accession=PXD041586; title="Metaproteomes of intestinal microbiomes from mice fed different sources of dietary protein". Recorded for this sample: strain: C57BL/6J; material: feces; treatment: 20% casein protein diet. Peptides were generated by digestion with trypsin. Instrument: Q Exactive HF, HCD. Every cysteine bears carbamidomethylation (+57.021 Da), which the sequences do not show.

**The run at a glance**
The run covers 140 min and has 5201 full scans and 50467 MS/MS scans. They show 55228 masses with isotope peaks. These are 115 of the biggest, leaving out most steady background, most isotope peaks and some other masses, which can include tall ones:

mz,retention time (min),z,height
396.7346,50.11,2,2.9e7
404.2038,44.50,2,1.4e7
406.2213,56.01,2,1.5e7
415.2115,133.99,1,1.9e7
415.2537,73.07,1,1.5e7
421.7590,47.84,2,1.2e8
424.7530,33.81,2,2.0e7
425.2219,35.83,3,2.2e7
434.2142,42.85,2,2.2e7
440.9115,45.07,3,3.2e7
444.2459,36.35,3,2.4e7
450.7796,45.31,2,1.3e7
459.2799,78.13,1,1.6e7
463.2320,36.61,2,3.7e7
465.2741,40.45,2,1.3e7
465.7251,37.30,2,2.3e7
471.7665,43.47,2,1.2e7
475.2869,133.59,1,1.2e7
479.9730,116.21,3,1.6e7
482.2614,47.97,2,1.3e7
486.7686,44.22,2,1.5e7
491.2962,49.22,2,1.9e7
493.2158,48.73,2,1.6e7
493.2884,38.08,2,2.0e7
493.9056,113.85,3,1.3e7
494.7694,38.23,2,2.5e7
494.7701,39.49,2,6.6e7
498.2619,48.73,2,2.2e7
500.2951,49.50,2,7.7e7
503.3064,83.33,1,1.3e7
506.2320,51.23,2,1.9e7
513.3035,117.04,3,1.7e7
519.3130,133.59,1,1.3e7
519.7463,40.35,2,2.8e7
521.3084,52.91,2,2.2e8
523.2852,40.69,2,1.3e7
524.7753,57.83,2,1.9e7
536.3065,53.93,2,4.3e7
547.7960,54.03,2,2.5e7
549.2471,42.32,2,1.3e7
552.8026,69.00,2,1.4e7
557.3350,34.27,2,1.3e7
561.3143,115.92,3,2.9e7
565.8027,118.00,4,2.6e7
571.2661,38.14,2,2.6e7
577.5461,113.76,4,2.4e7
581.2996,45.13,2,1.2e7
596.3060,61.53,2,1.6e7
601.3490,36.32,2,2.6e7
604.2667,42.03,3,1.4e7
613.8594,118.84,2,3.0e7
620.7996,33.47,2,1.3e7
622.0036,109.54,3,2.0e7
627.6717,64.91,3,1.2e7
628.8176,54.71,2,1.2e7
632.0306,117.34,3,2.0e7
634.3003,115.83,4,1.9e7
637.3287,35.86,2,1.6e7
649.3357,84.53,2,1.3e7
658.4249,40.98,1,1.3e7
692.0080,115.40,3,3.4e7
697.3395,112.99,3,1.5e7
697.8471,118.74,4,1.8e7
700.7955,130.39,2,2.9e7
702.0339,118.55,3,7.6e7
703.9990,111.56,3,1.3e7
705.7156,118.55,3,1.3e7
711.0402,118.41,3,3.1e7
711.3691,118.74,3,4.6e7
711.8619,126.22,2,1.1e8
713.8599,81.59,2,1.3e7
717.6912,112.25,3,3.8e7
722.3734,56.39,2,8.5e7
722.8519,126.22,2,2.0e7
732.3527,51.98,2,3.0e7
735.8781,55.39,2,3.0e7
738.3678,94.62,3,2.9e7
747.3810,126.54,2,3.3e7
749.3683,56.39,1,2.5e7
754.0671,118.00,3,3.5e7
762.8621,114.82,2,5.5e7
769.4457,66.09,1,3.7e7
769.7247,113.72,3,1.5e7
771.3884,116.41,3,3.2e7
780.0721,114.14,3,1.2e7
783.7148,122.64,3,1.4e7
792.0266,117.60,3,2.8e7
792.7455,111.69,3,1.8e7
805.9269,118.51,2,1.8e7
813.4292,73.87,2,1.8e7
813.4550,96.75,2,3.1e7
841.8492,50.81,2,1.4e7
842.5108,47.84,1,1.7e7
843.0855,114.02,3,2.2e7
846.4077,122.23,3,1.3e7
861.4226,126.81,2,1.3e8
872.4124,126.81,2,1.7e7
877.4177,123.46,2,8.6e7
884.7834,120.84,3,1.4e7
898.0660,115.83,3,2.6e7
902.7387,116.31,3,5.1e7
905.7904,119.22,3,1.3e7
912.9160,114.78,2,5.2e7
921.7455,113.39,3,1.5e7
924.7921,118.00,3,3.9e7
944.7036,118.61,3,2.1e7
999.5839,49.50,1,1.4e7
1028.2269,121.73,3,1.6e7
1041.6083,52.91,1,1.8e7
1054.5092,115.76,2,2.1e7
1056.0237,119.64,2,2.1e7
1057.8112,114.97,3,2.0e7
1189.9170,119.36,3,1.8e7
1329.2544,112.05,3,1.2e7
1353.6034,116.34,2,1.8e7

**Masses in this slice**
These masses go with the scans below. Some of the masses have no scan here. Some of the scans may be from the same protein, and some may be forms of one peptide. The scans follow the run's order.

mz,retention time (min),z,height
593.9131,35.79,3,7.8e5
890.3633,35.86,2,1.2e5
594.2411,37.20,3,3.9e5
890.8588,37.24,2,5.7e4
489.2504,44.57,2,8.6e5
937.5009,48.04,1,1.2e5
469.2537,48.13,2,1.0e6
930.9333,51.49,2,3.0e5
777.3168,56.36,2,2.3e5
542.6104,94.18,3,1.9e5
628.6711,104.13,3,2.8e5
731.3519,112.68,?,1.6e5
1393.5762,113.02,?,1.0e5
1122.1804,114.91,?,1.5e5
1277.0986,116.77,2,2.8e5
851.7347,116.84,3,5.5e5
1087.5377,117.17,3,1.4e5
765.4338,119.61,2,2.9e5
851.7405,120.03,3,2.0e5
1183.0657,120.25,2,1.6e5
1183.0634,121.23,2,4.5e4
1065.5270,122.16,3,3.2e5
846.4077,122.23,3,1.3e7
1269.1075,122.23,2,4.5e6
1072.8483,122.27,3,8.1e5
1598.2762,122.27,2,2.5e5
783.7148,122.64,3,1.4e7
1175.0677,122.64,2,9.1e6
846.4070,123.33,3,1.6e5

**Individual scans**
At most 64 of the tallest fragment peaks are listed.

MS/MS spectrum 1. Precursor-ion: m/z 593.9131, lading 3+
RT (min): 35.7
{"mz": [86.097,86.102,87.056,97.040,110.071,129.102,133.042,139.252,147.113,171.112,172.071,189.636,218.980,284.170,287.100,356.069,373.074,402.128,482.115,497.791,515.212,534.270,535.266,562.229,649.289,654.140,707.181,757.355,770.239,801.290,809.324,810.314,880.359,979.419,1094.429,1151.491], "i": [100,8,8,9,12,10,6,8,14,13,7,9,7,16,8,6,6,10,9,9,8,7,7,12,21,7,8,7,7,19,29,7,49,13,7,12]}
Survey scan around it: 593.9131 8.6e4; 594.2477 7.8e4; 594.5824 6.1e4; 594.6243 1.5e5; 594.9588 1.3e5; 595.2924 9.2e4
Peak annotations: 147.113 y1, 284.170 y2, 534.270 y4, 649.289 y5, 809.324 y6, 880.359 y7, 979.419 y8, 1151.491 y10, 171.112 b2, 515.212 b5, 801.290 b8, 129.102 y1-18, 172.071 int. GN, 287.100 int. GND, 402.128 int. GNDD, 86.097 immonium L/I, 87.056 immonium N, 110.071 immonium H, 133.042 immonium C(cam)
Likeliest peptide: IGNDDNGDVACDSYHK
Posterior probability: 99%
Source protein: Lactase/phlorizin hydrolase (Lct, F8VPT3, Mus musculus)

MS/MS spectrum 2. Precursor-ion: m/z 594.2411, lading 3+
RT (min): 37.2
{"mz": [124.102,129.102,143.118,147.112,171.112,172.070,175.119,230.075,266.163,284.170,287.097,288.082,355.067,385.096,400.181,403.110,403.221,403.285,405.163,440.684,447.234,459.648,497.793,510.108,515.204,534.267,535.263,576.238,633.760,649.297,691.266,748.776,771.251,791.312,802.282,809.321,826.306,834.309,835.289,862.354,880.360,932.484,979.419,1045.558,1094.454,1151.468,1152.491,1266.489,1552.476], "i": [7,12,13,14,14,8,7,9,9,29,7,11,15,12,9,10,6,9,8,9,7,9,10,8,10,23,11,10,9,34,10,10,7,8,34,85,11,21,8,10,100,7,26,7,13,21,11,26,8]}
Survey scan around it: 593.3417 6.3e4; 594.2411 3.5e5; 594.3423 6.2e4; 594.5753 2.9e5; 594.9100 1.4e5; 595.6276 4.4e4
Against scan 1, the neutral mass is about 0.98 Da heavier. Shared peaks include that scan's y1, y2, y4, y5, y6, y7, y8 and y10. Moved by the same mass: scan 1's b8 to 802.282.
Peak annotations: 147.112 y1, 284.170 y2, 447.234 y3, 534.267 y4, 649.297 y5, 809.321 y6, 405.163 y6(2+), 880.360 y7, 440.684 y7(2+), 979.419 y8, 1094.454 y9, 1151.468 y10, 576.238 y10(2+), 1266.489 y11, 633.760 y11(2+), 691.266 y12(2+), 748.776 y13(2+), 834.309 y15(2+), 171.112 b2, 400.181 b4, 515.204 b5, 802.282 b8, 129.102 y1-18, 266.163 y2-18, 791.312 y6-18, 862.354 y7-18, 143.118 a2, 172.070 int. GN, 230.075 int. ND, 287.097 int. GND, 288.082 int. DN(deam)G, 403.110 int. DDN(deam)G
Likeliest peptide: IGNDDN(deam)GDVACDSYHK
Posterior probability: 99%
Source protein: Lactase/phlorizin hydrolase (Lct, F8VPT3, Mus musculus)

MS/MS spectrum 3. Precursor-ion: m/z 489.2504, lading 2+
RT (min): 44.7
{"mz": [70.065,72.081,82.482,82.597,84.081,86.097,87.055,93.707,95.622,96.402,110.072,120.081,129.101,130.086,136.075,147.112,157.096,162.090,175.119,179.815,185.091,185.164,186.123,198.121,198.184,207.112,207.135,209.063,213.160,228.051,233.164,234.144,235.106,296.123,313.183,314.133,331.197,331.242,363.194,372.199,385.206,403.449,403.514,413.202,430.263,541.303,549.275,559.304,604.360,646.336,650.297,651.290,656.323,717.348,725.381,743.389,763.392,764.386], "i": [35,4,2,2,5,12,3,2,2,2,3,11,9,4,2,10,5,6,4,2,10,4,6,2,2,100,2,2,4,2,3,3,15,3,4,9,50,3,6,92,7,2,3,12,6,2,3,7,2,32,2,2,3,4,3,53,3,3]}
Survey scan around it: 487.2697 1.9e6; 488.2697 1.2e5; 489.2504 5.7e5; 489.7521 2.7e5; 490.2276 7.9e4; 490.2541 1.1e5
Peak annotations: 147.112 y1, 234.144 y2, 331.197 y3, 430.263 y4, 559.304 y5, 646.336 y6, 743.389 y7, 372.199 y7(2+), 235.106 b2, 129.101 y1-18, 130.086 y1-17, 313.183 y3-18, 725.381 y7-18, 363.194 y7-18(2+), 207.112 a2, 157.096 int. PS-28, 185.091 int. PS, 296.123 int. PSE-18, 314.133 int. PSE, 413.202 int. PSEV, 70.065 immonium P, 72.081 immonium V, 84.081 immonium K-17, 120.081 immonium F
Likeliest peptide: SFPSEVPSK
Posterior probability: 99%
Source protein: Lactase/phlorizin hydrolase (Lct, F8VPT3, Mus musculus)

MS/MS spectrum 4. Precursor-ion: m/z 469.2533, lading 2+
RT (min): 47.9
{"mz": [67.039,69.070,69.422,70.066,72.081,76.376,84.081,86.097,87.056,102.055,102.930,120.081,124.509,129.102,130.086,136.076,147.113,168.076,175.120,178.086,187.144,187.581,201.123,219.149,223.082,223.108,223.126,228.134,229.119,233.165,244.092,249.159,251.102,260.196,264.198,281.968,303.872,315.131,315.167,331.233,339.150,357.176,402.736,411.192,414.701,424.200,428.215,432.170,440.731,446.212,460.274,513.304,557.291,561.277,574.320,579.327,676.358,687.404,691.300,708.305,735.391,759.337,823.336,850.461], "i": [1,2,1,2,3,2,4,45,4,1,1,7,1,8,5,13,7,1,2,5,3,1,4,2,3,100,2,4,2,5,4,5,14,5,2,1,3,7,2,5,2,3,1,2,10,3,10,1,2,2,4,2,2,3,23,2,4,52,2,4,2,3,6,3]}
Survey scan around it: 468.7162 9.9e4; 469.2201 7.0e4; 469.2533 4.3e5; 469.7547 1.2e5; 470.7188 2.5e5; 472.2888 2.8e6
Peak annotations: 147.113 y1, 260.196 y2, 331.233 y3, 460.274 y4, 574.320 y5, 687.404 y6, 850.461 y7, 251.102 b2, 129.102 y1-18, 130.086 y1-17, 557.291 y5-17, 223.108 a2, 228.134 int. IN, 244.092 int. NE, 315.131 int. NEA, 357.176 int. INE, 428.215 int. INEA, 84.081 immonium K-17, 86.097 immonium L/I, 87.056 immonium N, 102.055 immonium E, 136.076 immonium Y
Likeliest peptide: SYINEALK
Posterior probability: 99%
Source protein: Lactase/phlorizin hydrolase (Lct, F8VPT3, Mus musculus)

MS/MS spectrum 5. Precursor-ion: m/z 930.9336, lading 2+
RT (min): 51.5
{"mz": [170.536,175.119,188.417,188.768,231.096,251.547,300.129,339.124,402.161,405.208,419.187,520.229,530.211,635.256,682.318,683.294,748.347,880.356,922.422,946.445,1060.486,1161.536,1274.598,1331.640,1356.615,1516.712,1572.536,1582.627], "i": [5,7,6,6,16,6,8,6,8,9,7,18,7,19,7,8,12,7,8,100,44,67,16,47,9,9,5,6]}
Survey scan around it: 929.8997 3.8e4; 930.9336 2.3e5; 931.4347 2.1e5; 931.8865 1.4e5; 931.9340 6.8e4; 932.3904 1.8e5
Peak annotations: 175.119 y1, 405.208 y3, 520.229 y4, 635.256 y5, 748.347 y6, 946.445 y8, 1060.486 y9, 1161.536 y10, 1274.598 y11, 1331.640 y12, 1516.712 y14, 231.096 b2, 402.161 b4, 530.211 b5, 682.318 b7-18, 683.294 b7-17, 922.422 precursor-17(2+), 300.129 int. NGQ
Likeliest peptide: TENGQGLTNPTLDDTER
Posterior probability: 99%
Source protein: Lactase/phlorizin hydrolase (Lct, F8VPT3, Mus musculus)

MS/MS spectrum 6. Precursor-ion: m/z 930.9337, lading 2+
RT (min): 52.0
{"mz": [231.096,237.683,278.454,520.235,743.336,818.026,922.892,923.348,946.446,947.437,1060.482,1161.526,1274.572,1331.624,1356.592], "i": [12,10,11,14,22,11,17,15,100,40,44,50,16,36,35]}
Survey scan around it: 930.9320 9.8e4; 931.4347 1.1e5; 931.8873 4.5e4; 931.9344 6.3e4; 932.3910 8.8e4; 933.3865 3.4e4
The same precursor as scan 5 and at about the same time. The peaks in common include scan 5's b2, y4, y8, y9, y10 and y12.
Peak annotations: 520.235 y4, 946.446 y8, 1060.482 y9, 1161.526 y10, 1331.624 y12, 231.096 b2
Likeliest peptide: TENGQGLTNPTLDDTER
Posterior probability: 90%
Source protein: Lactase/phlorizin hydrolase (Lct, F8VPT3, Mus musculus)

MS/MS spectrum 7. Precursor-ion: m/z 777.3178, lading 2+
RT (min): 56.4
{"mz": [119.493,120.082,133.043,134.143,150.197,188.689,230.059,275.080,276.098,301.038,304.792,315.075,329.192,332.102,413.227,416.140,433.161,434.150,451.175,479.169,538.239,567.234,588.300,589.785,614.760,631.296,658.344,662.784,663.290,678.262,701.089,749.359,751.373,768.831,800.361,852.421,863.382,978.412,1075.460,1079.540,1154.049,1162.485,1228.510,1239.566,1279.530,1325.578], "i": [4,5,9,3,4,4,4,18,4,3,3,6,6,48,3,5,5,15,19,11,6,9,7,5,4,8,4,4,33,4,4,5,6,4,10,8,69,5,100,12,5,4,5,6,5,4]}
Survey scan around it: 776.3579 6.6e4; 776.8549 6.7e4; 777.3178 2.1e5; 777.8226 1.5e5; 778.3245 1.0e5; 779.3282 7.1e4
Peak annotations: 276.098 y2, 567.234 y5, 863.382 y8, 978.412 y9, 1075.460 y10, 538.239 y10(2+), 275.080 b2, 332.102 b3, 479.169 b4, 678.262 y6-17, 315.075 b3-17, 133.043 a1, 451.175 a4, 120.082 immonium F
Likeliest peptide: CNGFPDPAQGPHPC
Posterior probability: 99%
Source protein: Lactase/phlorizin hydrolase (Lct, F8VPT3, Mus musculus)

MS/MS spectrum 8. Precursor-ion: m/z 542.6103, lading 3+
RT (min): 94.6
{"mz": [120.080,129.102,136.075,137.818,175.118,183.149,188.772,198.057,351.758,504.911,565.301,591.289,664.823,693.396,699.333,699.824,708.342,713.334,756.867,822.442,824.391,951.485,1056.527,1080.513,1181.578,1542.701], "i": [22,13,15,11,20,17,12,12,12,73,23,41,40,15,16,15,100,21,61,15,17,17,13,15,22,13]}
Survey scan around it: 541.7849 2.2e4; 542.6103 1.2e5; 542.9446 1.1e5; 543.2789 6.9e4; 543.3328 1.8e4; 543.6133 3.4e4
Peak annotations: 175.118 y1, 565.301 y4, 693.396 y5, 822.442 y6, 951.485 y7, 1080.513 y8, 1181.578 y9, 591.289 y9(2+), 664.823 y10(2+), 708.342 y11(2+), 756.867 y12(2+), 504.911 y12(3+), 699.333 y11-18(2+), 699.824 y11-17(2+), 183.149 a2, 120.080 immonium F, 136.075 immonium Y
Likeliest peptide: LPSFTEEEKNYIR
Posterior probability: 99%
Source protein: Lactase/phlorizin hydrolase (Lct, F8VPT3, Mus musculus)

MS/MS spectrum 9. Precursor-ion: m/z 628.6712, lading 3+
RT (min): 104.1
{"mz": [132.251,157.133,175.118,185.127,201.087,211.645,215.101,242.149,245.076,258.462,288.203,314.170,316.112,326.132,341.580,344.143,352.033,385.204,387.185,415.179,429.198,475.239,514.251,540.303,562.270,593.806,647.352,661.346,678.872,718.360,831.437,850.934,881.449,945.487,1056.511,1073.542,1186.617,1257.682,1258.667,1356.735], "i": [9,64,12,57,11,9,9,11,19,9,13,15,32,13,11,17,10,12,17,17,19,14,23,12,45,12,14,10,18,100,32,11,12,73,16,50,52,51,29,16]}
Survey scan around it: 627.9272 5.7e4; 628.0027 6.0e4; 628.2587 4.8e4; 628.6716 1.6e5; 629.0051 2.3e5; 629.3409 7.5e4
Peak annotations: 175.118 y1, 475.239 y3, 562.270 y4, 661.346 y5, 718.360 y6, 831.437 y7, 945.487 y8, 1073.542 y9, 1186.617 y10, 1257.682 y11, 1356.735 y12, 678.872 y12(2+), 185.127 b2, 314.170 b3, 429.198 b4, 1056.511 y9-17, 157.133 a2, 201.087 int. AE, 215.101 int. DV, 242.149 int. LQ, 245.076 int. ED, 316.112 int. AED, 326.132 int. EDV-18, 344.143 int. EDV, 385.204 int. DVVA, 415.179 int. AEDV
Likeliest peptide: IAEDVVALQNLGVSHYR
Posterior probability: 99%
Source protein: Lactase/phlorizin hydrolase (Lct, F8VPT3, Mus musculus)

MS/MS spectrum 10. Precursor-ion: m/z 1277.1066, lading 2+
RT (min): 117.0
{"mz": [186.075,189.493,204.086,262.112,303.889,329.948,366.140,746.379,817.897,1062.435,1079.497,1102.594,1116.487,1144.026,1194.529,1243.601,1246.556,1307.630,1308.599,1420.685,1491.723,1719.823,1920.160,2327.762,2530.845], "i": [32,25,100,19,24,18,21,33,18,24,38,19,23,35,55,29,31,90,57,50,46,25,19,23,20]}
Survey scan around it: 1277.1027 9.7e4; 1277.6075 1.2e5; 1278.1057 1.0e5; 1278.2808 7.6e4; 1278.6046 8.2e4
Peak annotations: 746.379 y7, 1079.497 y10, 1194.529 y11, 1307.630 y12, 1420.685 y13, 1491.723 y14, 1719.823 y16, 1062.435 b10, 1246.556 b12, 1243.601 y12-64
Likeliest peptide: STSDSQDLDLAILDSVM(ox)GQLDASR
Posterior probability: 90%
Source protein: Aminopeptidase NAALADL1 (Naaladl1, Q7M758, Mus musculus)

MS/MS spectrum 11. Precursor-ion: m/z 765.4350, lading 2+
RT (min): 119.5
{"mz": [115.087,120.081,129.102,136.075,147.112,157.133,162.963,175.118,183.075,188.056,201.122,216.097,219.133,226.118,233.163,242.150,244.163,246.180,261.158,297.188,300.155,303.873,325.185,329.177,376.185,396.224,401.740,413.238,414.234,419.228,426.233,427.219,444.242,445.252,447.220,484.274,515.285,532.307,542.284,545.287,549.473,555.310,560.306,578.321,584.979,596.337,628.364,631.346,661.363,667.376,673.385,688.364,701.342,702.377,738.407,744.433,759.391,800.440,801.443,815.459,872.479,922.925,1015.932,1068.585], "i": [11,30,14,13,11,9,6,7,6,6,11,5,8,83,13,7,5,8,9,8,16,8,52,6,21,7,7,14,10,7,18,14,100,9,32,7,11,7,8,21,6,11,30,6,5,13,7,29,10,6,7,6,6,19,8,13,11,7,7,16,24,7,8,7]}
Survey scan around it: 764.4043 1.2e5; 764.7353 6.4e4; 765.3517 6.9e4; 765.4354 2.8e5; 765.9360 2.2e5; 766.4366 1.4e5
Peak annotations: 219.133 y2, 444.242 y4, 545.287 y5, 261.158 b2, 376.185 b3, 447.220 b4, 560.306 b5, 673.385 b6, 744.433 b7, 815.459 b8, 872.479 b9, 201.122 y2-18, 329.177 y3-18, 426.233 y4-18, 427.219 y4-17, 233.163 a2, 419.228 a4, 532.307 a5, 226.118 int. PQ, 242.150 int. AGI, 300.155 int. IDA, 325.185 int. PQV, 413.238 int. IDAL, 120.081 immonium F
Likeliest peptide: FIDALLAAGITPQVT
Posterior probability: 99%
Source protein: Lactase/phlorizin hydrolase (Lct, F8VPT3, Mus musculus)

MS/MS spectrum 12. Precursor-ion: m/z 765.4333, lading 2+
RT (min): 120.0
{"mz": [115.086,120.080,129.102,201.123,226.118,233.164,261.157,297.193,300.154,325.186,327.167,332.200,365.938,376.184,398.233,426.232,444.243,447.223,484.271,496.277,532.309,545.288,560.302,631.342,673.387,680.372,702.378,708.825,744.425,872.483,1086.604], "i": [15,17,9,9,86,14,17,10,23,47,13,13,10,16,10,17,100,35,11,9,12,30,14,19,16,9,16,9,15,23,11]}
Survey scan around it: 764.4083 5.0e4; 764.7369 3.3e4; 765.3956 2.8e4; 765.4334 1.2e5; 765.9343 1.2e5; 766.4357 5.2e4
The same precursor as scan 11 and at about the same time. The peaks in common include that scan's b3, b4, b5, b6, b7, b9, y4 and y5.
Peak annotations: 444.243 y4, 545.288 y5, 261.157 b2, 376.184 b3, 447.223 b4, 560.302 b5, 673.387 b6, 744.425 b7, 872.483 b9, 1086.604 b11, 201.123 y2-18, 426.232 y4-18, 233.164 a2, 532.309 a5, 226.118 int. PQ, 300.154 int. IDA, 325.186 int. PQV, 120.080 immonium F
Likeliest peptide: FIDALLAAGITPQVT
Posterior probability: 99%
Source protein: Lactase/phlorizin hydrolase (Lct, F8VPT3, Mus musculus)

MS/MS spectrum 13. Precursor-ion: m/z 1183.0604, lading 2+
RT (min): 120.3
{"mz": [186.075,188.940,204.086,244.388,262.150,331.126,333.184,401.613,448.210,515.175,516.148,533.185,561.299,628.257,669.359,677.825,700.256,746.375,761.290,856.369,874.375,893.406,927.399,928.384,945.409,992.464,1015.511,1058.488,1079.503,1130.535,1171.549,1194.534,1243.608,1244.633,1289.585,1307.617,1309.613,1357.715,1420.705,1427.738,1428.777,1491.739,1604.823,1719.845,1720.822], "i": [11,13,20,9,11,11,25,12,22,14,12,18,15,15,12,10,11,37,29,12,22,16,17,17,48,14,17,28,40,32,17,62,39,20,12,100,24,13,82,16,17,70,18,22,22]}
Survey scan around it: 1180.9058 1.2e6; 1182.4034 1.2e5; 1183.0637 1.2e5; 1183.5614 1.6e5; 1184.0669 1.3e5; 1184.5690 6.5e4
Compared with scan 10, the neutral mass is about 188.09 Da lighter. Shared peaks include that scan's y7, y10, y11, y12, y13, y14 and y16.
Peak annotations: 262.150 y2, 333.184 y3, 448.210 y4, 561.299 y5, 746.375 y7, 893.406 y8, 992.464 y9, 1079.503 y10, 1194.534 y11, 1307.617 y12, 1420.705 y13, 1491.739 y14, 1604.823 y15, 1719.845 y16, 533.185 b5, 761.290 b7, 874.375 b8, 945.409 b9, 1058.488 b10, 1015.511 y10-64, 1289.585 y12-18, 1427.738 y14-64, 1130.535 y21-18(2+), 515.175 b5-18, 516.148 b5-17, 628.257 b6-18, 856.369 b8-18, 927.399 b9-18, 928.384 b9-17
Likeliest peptide: SDSQDLDLAILDSVM(ox)GQLDASR
Posterior probability: 99%
Source protein: Aminopeptidase NAALADL1 (Naaladl1, Q7M758, Mus musculus)

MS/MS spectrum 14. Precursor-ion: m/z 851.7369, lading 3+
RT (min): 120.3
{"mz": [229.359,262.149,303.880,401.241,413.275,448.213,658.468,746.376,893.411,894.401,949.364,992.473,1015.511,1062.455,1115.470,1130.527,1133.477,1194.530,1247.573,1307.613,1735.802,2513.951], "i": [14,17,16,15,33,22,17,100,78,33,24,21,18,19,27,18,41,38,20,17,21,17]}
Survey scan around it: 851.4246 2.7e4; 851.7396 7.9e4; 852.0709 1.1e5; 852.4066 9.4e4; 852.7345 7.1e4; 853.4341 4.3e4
The same neutral mass as scan 10, at another charge, but 3 min later. Recurring here: scan 10's b10, y7, y11 and y12.
Peak annotations: 262.149 y2, 448.213 y4, 746.376 y7, 893.411 y8, 992.473 y9, 1194.530 y11, 1307.613 y12, 949.364 b9, 1062.455 b10, 1133.477 b11, 1015.511 y10-64, 1130.527 y21-18(2+), 1115.470 b11-18
Likeliest peptide: STSDSQDLDLAILDSVM(ox)GQLDASR
Posterior probability: 90%
Source protein: Aminopeptidase NAALADL1 (Naaladl1, Q7M758, Mus musculus)

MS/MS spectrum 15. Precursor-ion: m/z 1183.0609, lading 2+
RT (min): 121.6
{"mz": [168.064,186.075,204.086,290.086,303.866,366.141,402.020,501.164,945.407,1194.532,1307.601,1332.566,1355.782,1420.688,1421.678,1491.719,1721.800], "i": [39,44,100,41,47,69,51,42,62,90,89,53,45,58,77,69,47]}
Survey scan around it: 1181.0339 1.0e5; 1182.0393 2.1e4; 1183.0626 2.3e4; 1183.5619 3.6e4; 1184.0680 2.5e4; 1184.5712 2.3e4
Same precursor as scan 13. Recurring here: that scan's b9, y11, y12, y13 and y14.
Peak annotations: 1194.532 y11, 1307.601 y12, 1420.688 y13, 1491.719 y14, 945.407 b9
Likeliest peptide: SDSQDLDLAILDSVM(ox)GQLDASR
Posterior probability: 60%
Source protein: Aminopeptidase NAALADL1 (Naaladl1, Q7M758, Mus musculus), if the peptide is right

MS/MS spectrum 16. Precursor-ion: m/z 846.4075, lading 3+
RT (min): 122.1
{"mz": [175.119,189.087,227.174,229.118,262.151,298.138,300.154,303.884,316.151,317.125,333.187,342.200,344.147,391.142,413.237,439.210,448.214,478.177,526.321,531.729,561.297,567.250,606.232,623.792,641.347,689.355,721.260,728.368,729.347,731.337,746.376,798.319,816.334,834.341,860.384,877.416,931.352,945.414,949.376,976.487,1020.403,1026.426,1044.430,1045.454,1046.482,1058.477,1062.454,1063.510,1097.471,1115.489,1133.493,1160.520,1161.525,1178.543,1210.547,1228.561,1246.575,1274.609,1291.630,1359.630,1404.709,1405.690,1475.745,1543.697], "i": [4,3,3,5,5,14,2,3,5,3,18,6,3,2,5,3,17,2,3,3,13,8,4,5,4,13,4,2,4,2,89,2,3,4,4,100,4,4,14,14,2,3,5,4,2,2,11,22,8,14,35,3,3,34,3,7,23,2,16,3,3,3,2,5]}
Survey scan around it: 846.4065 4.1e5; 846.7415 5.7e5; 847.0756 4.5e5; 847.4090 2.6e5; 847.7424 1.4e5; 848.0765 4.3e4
Compared with scan 14, this peptide measures about 15.99 Da lighter. Recurring here: scan 14's b9, b10, b11, y2, y4 and y7. Shifted by that mass: scan 14's y8 to 877.416, y9 to 976.487, y11 to 1178.543, y12 to 1291.630.
Peak annotations: 175.119 y1, 262.151 y2, 333.187 y3, 448.214 y4, 561.297 y5, 689.355 y6, 746.376 y7, 877.416 y8, 439.210 y8(2+), 976.487 y9, 1063.510 y10, 1178.543 y11, 1291.630 y12, 1404.709 y13, 1475.745 y14, 189.087 b2, 391.142 b4, 478.177 b5, 606.232 b6, 721.260 b7, 834.341 b8, 949.376 b9, 1062.454 b10, 1133.493 b11, 1246.575 b12, 728.368 y7-18, 729.347 y7-17, 860.384 y8-17, 1046.482 y10-17, 1160.520 y11-18, 1161.525 y11-17, 1274.609 y12-17, 816.334 b8-18, 931.352 b9-18, 1115.489 b11-18, 1228.561 b12-18, 1543.697 b15-18, 227.174 int. IL, 229.118 int. DL, 298.138 int. LDS-18, 300.154 int. DLA, 316.151 int. LDS, 317.125 int. MGQ, 342.200 int. LDL, 413.237 int. LDLA
Likeliest peptide: STSDSQDLDLAILDSVMGQLDASR
Posterior probability: 99%
Source protein: Aminopeptidase NAALADL1 (Naaladl1, Q7M758, Mus musculus)

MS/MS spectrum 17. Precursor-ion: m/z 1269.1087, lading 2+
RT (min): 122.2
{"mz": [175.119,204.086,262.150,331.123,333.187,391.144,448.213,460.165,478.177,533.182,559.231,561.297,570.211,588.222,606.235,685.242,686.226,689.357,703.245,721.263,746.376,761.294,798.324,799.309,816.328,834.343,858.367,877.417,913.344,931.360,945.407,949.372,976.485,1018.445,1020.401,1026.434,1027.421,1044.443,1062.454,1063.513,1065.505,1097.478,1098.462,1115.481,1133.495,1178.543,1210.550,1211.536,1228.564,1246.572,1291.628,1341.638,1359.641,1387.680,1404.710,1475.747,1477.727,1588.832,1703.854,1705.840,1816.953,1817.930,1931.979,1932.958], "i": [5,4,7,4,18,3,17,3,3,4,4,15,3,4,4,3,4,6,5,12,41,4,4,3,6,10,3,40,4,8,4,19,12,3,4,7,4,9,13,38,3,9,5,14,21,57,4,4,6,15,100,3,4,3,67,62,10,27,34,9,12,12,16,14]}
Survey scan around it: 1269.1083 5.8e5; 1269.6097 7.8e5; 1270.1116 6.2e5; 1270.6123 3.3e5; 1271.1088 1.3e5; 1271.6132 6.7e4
The same neutral mass as scan 16, in a different charge state and at about the same time. The peaks in common include scan 16's y7, y8, y9, y10, y11, y12, y13 and y14.
Peak annotations: 175.119 y1, 262.150 y2, 333.187 y3, 448.213 y4, 561.297 y5, 689.357 y6, 746.376 y7, 877.417 y8, 976.485 y9, 1063.513 y10, 1178.543 y11, 1291.628 y12, 1404.710 y13, 1475.747 y14, 1588.832 y15, 1703.854 y16, 1816.953 y17, 1931.979 y18, 391.144 b4, 478.177 b5, 606.235 b6, 721.263 b7, 834.343 b8, 949.372 b9, 1062.454 b10, 1133.495 b11, 1246.572 b12, 1387.680 y13-17, 460.165 b5-18, 588.222 b6-18, 703.245 b7-18, 816.328 b8-18, 931.360 b9-18, 1044.443 b10-18, 1115.481 b11-18, 1228.564 b12-18, 1341.638 b13-18, 331.123 int. DSQ
Likeliest peptide: STSDSQDLDLAILDSVMGQLDASR
Posterior probability: 99%
Source protein: Aminopeptidase NAALADL1 (Naaladl1, Q7M758, Mus musculus)

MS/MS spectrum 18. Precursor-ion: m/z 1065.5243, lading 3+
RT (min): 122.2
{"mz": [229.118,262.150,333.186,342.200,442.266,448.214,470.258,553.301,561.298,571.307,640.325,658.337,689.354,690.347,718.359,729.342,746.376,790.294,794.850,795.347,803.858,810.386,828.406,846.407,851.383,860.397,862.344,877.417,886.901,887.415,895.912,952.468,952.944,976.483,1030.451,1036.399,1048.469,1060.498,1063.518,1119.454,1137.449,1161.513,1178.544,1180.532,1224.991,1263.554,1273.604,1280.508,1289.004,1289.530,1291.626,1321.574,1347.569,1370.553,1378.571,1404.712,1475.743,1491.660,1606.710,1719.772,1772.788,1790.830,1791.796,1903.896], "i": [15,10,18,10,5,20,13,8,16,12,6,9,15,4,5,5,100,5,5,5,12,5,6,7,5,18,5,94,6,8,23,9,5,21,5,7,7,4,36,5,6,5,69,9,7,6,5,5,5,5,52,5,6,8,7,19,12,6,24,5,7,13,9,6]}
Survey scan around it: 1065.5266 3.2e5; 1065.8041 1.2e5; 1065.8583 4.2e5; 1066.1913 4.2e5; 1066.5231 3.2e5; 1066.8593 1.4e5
Relative to scan 17, the neutral mass is about 657.35 Da heavier. The peaks in common include scan 17's y7, y8, y9, y10, y11, y12, y13 and y14. Shifted by that mass: that scan's b4 to 1048.469 (b11 here), b8 to 1491.660 (b15 here), b9 to 1606.710 (b16 here), b10 to 1719.772 (b17 here), b11 to 1790.830 (b18 here).
Peak annotations: 262.150 y2, 333.186 y3, 448.214 y4, 561.298 y5, 689.354 y6, 746.376 y7, 877.417 y8, 976.483 y9, 1063.518 y10, 1178.544 y11, 1291.626 y12, 1404.712 y13, 1475.743 y14, 470.258 b5, 571.307 b6, 658.337 b7, 846.407 b9, 1048.469 b11, 1263.554 b13, 1378.571 b14, 1491.660 b15, 1606.710 b16, 1719.772 b17, 1790.830 b18, 1903.896 b19, 729.342 y7-17, 860.397 y8-17, 1161.513 y11-17, 1273.604 y12-18, 553.301 b6-18, 640.325 b7-18, 828.406 b9-18, 1030.451 b11-18, 1772.788 b18-18, 442.266 a5, 229.118 int. DL, 342.200 int. LDL
Likeliest peptide: ATSPLTSSTSDSQDLDLAILDSVMGQLDASR
Posterior probability: 90%
Source protein: Aminopeptidase NAALADL1 (Naaladl1, Q7M758, Mus musculus)

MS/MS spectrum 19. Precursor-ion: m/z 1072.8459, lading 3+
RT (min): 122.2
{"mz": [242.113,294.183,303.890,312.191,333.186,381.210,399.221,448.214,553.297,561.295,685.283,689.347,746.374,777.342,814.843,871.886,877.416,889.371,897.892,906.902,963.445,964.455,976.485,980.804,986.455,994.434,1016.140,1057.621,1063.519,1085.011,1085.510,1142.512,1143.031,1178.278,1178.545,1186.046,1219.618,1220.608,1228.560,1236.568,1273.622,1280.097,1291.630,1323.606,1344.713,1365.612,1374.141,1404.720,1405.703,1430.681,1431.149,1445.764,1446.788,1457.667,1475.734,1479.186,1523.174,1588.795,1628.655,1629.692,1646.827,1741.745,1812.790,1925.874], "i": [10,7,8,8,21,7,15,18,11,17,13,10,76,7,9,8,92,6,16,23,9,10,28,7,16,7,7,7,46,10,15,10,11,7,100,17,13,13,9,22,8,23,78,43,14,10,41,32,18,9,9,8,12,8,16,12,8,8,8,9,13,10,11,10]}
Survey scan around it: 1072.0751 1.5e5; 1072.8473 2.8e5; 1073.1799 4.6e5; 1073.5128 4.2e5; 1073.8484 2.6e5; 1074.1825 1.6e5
Relative to scan 18, this peptide measures about 21.96 Da heavier. Recurring here: scan 18's y7, y8, y9, y10, y11, y12, y13 and y14. Shifted by that mass: that scan's b16 to 1628.655, b17 to 1741.745, b18 to 1812.790, b19 to 1925.874.
Peak annotations: 333.186 y3, 448.214 y4, 561.295 y5, 689.347 y6, 746.374 y7, 877.416 y8, 976.485 y9, 1063.519 y10, 1178.545 y11, 1291.630 y12, 1404.720 y13, 1475.734 y14, 1588.795 y15, 1085.011 y20(2+), 1142.512 y21(2+), 1186.046 y22(2+), 1236.568 y23(2+), 1280.097 y24(2+), 1323.606 y25(2+), 1374.141 y26(2+), 1430.681 y27(2+), 1479.186 y28(2+), 1628.655 b16, 1741.745 b17, 1812.790 b18, 1925.874 b19, 1273.622 y12-18, 1365.612 y26-17(2+), 242.113 b3-18, 553.297 b6-18, 312.191 int. PLT, 399.221 int. TSPL, 1085.510 y20(2+) isotope
Likeliest peptide: ATSPLTSSTSDSQDLDLAILDSVMGQLDASR and a sodium ion in place of a proton (+21.982 Da), position not fixed by the fragments
Posterior probability: 90%
Source protein: Aminopeptidase NAALADL1 (Naaladl1, Q7M758, Mus musculus)

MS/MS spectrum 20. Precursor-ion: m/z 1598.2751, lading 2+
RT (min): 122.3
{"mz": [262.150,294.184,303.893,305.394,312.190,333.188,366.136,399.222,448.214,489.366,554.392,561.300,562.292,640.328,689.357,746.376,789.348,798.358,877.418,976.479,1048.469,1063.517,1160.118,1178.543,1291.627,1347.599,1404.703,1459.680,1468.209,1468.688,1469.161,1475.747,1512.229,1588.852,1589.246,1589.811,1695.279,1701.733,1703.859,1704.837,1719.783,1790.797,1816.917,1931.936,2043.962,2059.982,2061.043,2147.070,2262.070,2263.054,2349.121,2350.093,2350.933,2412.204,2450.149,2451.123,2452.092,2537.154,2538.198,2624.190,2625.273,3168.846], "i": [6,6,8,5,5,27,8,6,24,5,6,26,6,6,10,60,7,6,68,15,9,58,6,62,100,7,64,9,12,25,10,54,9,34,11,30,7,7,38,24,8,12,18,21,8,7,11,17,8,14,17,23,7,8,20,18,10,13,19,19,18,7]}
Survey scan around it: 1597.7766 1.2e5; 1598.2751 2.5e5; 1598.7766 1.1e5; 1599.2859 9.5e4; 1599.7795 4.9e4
Peak annotations: 262.150 y2, 333.188 y3, 448.214 y4, 561.300 y5, 689.357 y6, 746.376 y7, 877.418 y8, 976.479 y9, 1063.517 y10, 1178.543 y11, 1291.627 y12, 1404.703 y13, 1475.747 y14, 1588.852 y15, 1703.859 y16, 1816.917 y17, 1931.936 y18, 2147.070 y20, 2262.070 y21, 2349.121 y22, 2450.149 y23, 2537.154 y24, 2624.190 y25, 1468.209 y28(2+), 1048.469 b11, 1719.783 b17, 1790.797 b18, 1459.680 y28-17(2+), 640.328 b7-18, 1589.246 precursor-17(2+), 312.190 int. PLT, 399.222 int. TSPL
Likeliest peptide: ATSPLTSSTSDSQDLDLAILDSVMGQLDASR picked at isotope +1
Posterior probability: 99%
Source protein: Aminopeptidase NAALADL1 (Naaladl1, Q7M758, Mus musculus)

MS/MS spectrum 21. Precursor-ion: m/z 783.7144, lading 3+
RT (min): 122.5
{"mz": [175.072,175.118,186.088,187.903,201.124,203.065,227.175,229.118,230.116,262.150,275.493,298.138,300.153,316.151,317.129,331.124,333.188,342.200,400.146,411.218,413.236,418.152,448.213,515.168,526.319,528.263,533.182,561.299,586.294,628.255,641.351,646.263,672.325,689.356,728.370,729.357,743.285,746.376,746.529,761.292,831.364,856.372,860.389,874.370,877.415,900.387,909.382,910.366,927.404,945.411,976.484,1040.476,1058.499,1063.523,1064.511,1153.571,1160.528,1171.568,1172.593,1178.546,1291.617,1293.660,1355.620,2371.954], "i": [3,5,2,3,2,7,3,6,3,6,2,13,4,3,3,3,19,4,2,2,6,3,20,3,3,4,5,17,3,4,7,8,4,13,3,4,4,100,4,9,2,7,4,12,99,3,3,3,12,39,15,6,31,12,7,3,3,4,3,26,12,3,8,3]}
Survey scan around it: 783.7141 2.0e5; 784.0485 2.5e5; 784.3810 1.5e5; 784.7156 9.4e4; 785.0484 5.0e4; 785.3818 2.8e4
Relative to scan 13, this peptide measures about 15.98 Da lighter. The peaks in common include scan 13's b8, b9, b10, y2, y3, y4, y5 and y7. Shifted by that mass: that scan's y8 to 877.415, y9 to 976.484, y10 to 1063.523, y11 to 1178.546, y12 to 1291.617.
Peak annotations: 175.118 y1, 262.150 y2, 333.188 y3, 448.213 y4, 561.299 y5, 689.356 y6, 746.376 y7, 877.415 y8, 976.484 y9, 1063.523 y10, 1178.546 y11, 1291.617 y12, 203.065 b2, 418.152 b4, 533.182 b5, 646.263 b6, 761.292 b7, 874.370 b8, 945.411 b9, 1058.499 b10, 1171.568 b11, 672.325 y6-17, 728.370 y7-18, 729.357 y7-17, 860.389 y8-17, 1160.528 y11-18, 400.146 b4-18, 515.168 b5-18, 628.255 b6-18, 743.285 b7-18, 856.372 b8-18, 927.404 b9-18, 1040.476 b10-18, 1153.571 b11-18, 1355.620 b13-18, 175.072 a2, 186.088 int. GQ, 201.124 int. DL-28, 227.175 int. IL, 229.118 int. DL, 298.138 int. LDS-18, 300.153 int. DLA, 316.151 int. LDS, 317.129 int. MGQ, 331.124 int. DSQ, 342.200 int. LDL, 413.236 int. LDLA
Likeliest peptide: SDSQDLDLAILDSVMGQLDASR
Posterior probability: 98%
Source protein: Aminopeptidase NAALADL1 (Naaladl1, Q7M758, Mus musculus)

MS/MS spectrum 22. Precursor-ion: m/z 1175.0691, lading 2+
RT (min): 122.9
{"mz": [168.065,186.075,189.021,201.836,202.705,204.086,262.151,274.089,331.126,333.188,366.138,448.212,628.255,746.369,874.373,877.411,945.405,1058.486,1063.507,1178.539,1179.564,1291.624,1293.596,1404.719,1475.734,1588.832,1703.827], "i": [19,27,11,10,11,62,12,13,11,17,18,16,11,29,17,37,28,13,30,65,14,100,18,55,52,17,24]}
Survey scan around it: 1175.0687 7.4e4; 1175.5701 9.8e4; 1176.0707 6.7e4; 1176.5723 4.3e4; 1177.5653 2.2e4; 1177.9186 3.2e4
The same neutral mass as scan 21, at another charge and at about the same time. Shared peaks include that scan's y2, y3, y4, y7, y8, y10, y11 and y12.
Peak annotations: 262.151 y2, 333.188 y3, 448.212 y4, 746.369 y7, 877.411 y8, 1063.507 y10, 1178.539 y11, 1291.624 y12, 1404.719 y13, 1475.734 y14, 1588.832 y15, 1703.827 y16, 874.373 b8, 945.405 b9, 1058.486 b10, 628.255 b6-18
Likeliest peptide: SDSQDLDLAILDSVMGQLDASR
Posterior probability: 99%
Source protein: Aminopeptidase NAALADL1 (Naaladl1, Q7M758, Mus musculus)

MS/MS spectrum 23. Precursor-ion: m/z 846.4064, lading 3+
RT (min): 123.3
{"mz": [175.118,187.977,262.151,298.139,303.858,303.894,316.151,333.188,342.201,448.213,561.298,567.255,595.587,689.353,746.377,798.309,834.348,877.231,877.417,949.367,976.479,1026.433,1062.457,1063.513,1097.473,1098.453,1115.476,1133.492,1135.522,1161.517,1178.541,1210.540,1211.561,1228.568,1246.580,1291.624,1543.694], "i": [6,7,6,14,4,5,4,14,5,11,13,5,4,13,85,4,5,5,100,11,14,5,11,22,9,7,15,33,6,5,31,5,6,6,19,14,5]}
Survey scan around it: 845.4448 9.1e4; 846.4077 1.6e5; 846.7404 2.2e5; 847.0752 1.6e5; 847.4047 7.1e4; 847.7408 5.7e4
The same precursor as scan 16. Shared peaks include scan 16's y5, y6, y7, y8, y9, y10, y11 and y12.
Peak annotations: 175.118 y1, 262.151 y2, 333.188 y3, 448.213 y4, 561.298 y5, 689.353 y6, 746.377 y7, 877.417 y8, 976.479 y9, 1063.513 y10, 1178.541 y11, 1291.624 y12, 834.348 b8, 949.367 b9, 1062.457 b10, 1133.492 b11, 1246.580 b12, 1161.517 y11-17, 1115.476 b11-18, 1228.568 b12-18, 1543.694 b15-18, 298.139 int. LDS-18, 316.151 int. LDS, 342.201 int. LDL
Likeliest peptide: STSDSQDLDLAILDSVMGQLDASR
Posterior probability: 99%
Source protein: Aminopeptidase NAALADL1 (Naaladl1, Q7M758, Mus musculus)

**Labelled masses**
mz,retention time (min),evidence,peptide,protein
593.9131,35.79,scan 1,IGNDDNGDVACDSYHK,Lct
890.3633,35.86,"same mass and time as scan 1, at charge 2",IGNDDNGDVACDSYHK,Lct
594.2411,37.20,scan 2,IGNDDN(deam)GDVACDSYHK,Lct
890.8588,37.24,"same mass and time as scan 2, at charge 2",IGNDDN(deam)GDVACDSYHK,Lct
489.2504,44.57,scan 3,SFPSEVPSK,Lct
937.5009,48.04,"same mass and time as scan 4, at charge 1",SYINEALK,Lct
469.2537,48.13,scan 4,SYINEALK,Lct
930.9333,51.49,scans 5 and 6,TENGQGLTNPTLDDTER,Lct
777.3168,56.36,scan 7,CNGFPDPAQGPHPC,Lct
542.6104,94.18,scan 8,LPSFTEEEKNYIR,Lct
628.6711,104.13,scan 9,IAEDVVALQNLGVSHYR,Lct
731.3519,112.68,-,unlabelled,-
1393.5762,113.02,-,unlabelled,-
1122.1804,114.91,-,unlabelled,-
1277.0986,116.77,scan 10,STSDSQDLDLAILDSVM(ox)GQLDASR,Naaladl1
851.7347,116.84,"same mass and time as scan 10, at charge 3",STSDSQDLDLAILDSVM(ox)GQLDASR,Naaladl1
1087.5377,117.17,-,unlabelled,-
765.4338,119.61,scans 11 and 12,FIDALLAAGITPQVT,Lct
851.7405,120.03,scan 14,STSDSQDLDLAILDSVM(ox)GQLDASR,Naaladl1
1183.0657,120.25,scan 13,SDSQDLDLAILDSVM(ox)GQLDASR,Naaladl1
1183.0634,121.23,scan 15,SDSQDLDLAILDSVM(ox)GQLDASR (uncertain),"Naaladl1, if the peptide is right"
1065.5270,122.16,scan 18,ATSPLTSSTSDSQDLDLAILDSVMGQLDASR,Naaladl1
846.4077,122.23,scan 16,STSDSQDLDLAILDSVMGQLDASR,Naaladl1
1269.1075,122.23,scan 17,STSDSQDLDLAILDSVMGQLDASR,Naaladl1
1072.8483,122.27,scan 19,ATSPLTSSTSDSQDLDLAILDSVMGQLDASR + a sodium ion in place of a proton (+21.982 Da) (site open),Naaladl1
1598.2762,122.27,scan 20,ATSPLTSSTSDSQDLDLAILDSVMGQLDASR picked at isotope +1,Naaladl1
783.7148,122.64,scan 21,SDSQDLDLAILDSVMGQLDASR,Naaladl1
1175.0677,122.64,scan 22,SDSQDLDLAILDSVMGQLDASR,Naaladl1
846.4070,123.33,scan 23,STSDSQDLDLAILDSVMGQLDASR,Naaladl1

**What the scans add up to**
- Scans 1, 2, 3, 4, 5, 6, 7, 8, 9, 11 and 12: 8 peptides of Lactase/phlorizin hydrolase (Lct, F8VPT3, Mus musculus). These scans cover residues 874-882, 1189-1201, 1276-1292, 1420-1452, 1480-1494, 1775-1782 and 1841-1854 of its 1931 residues.
- Scans 10, 13, 14, 16, 17, 18, 19, 20, 21, 22 and 23: 3 peptides of Aminopeptidase NAALADL1 (Naaladl1, Q7M758, Mus musculus). These scans cover residues 31-61 of its 745 residues. Scan 15 may belong here too.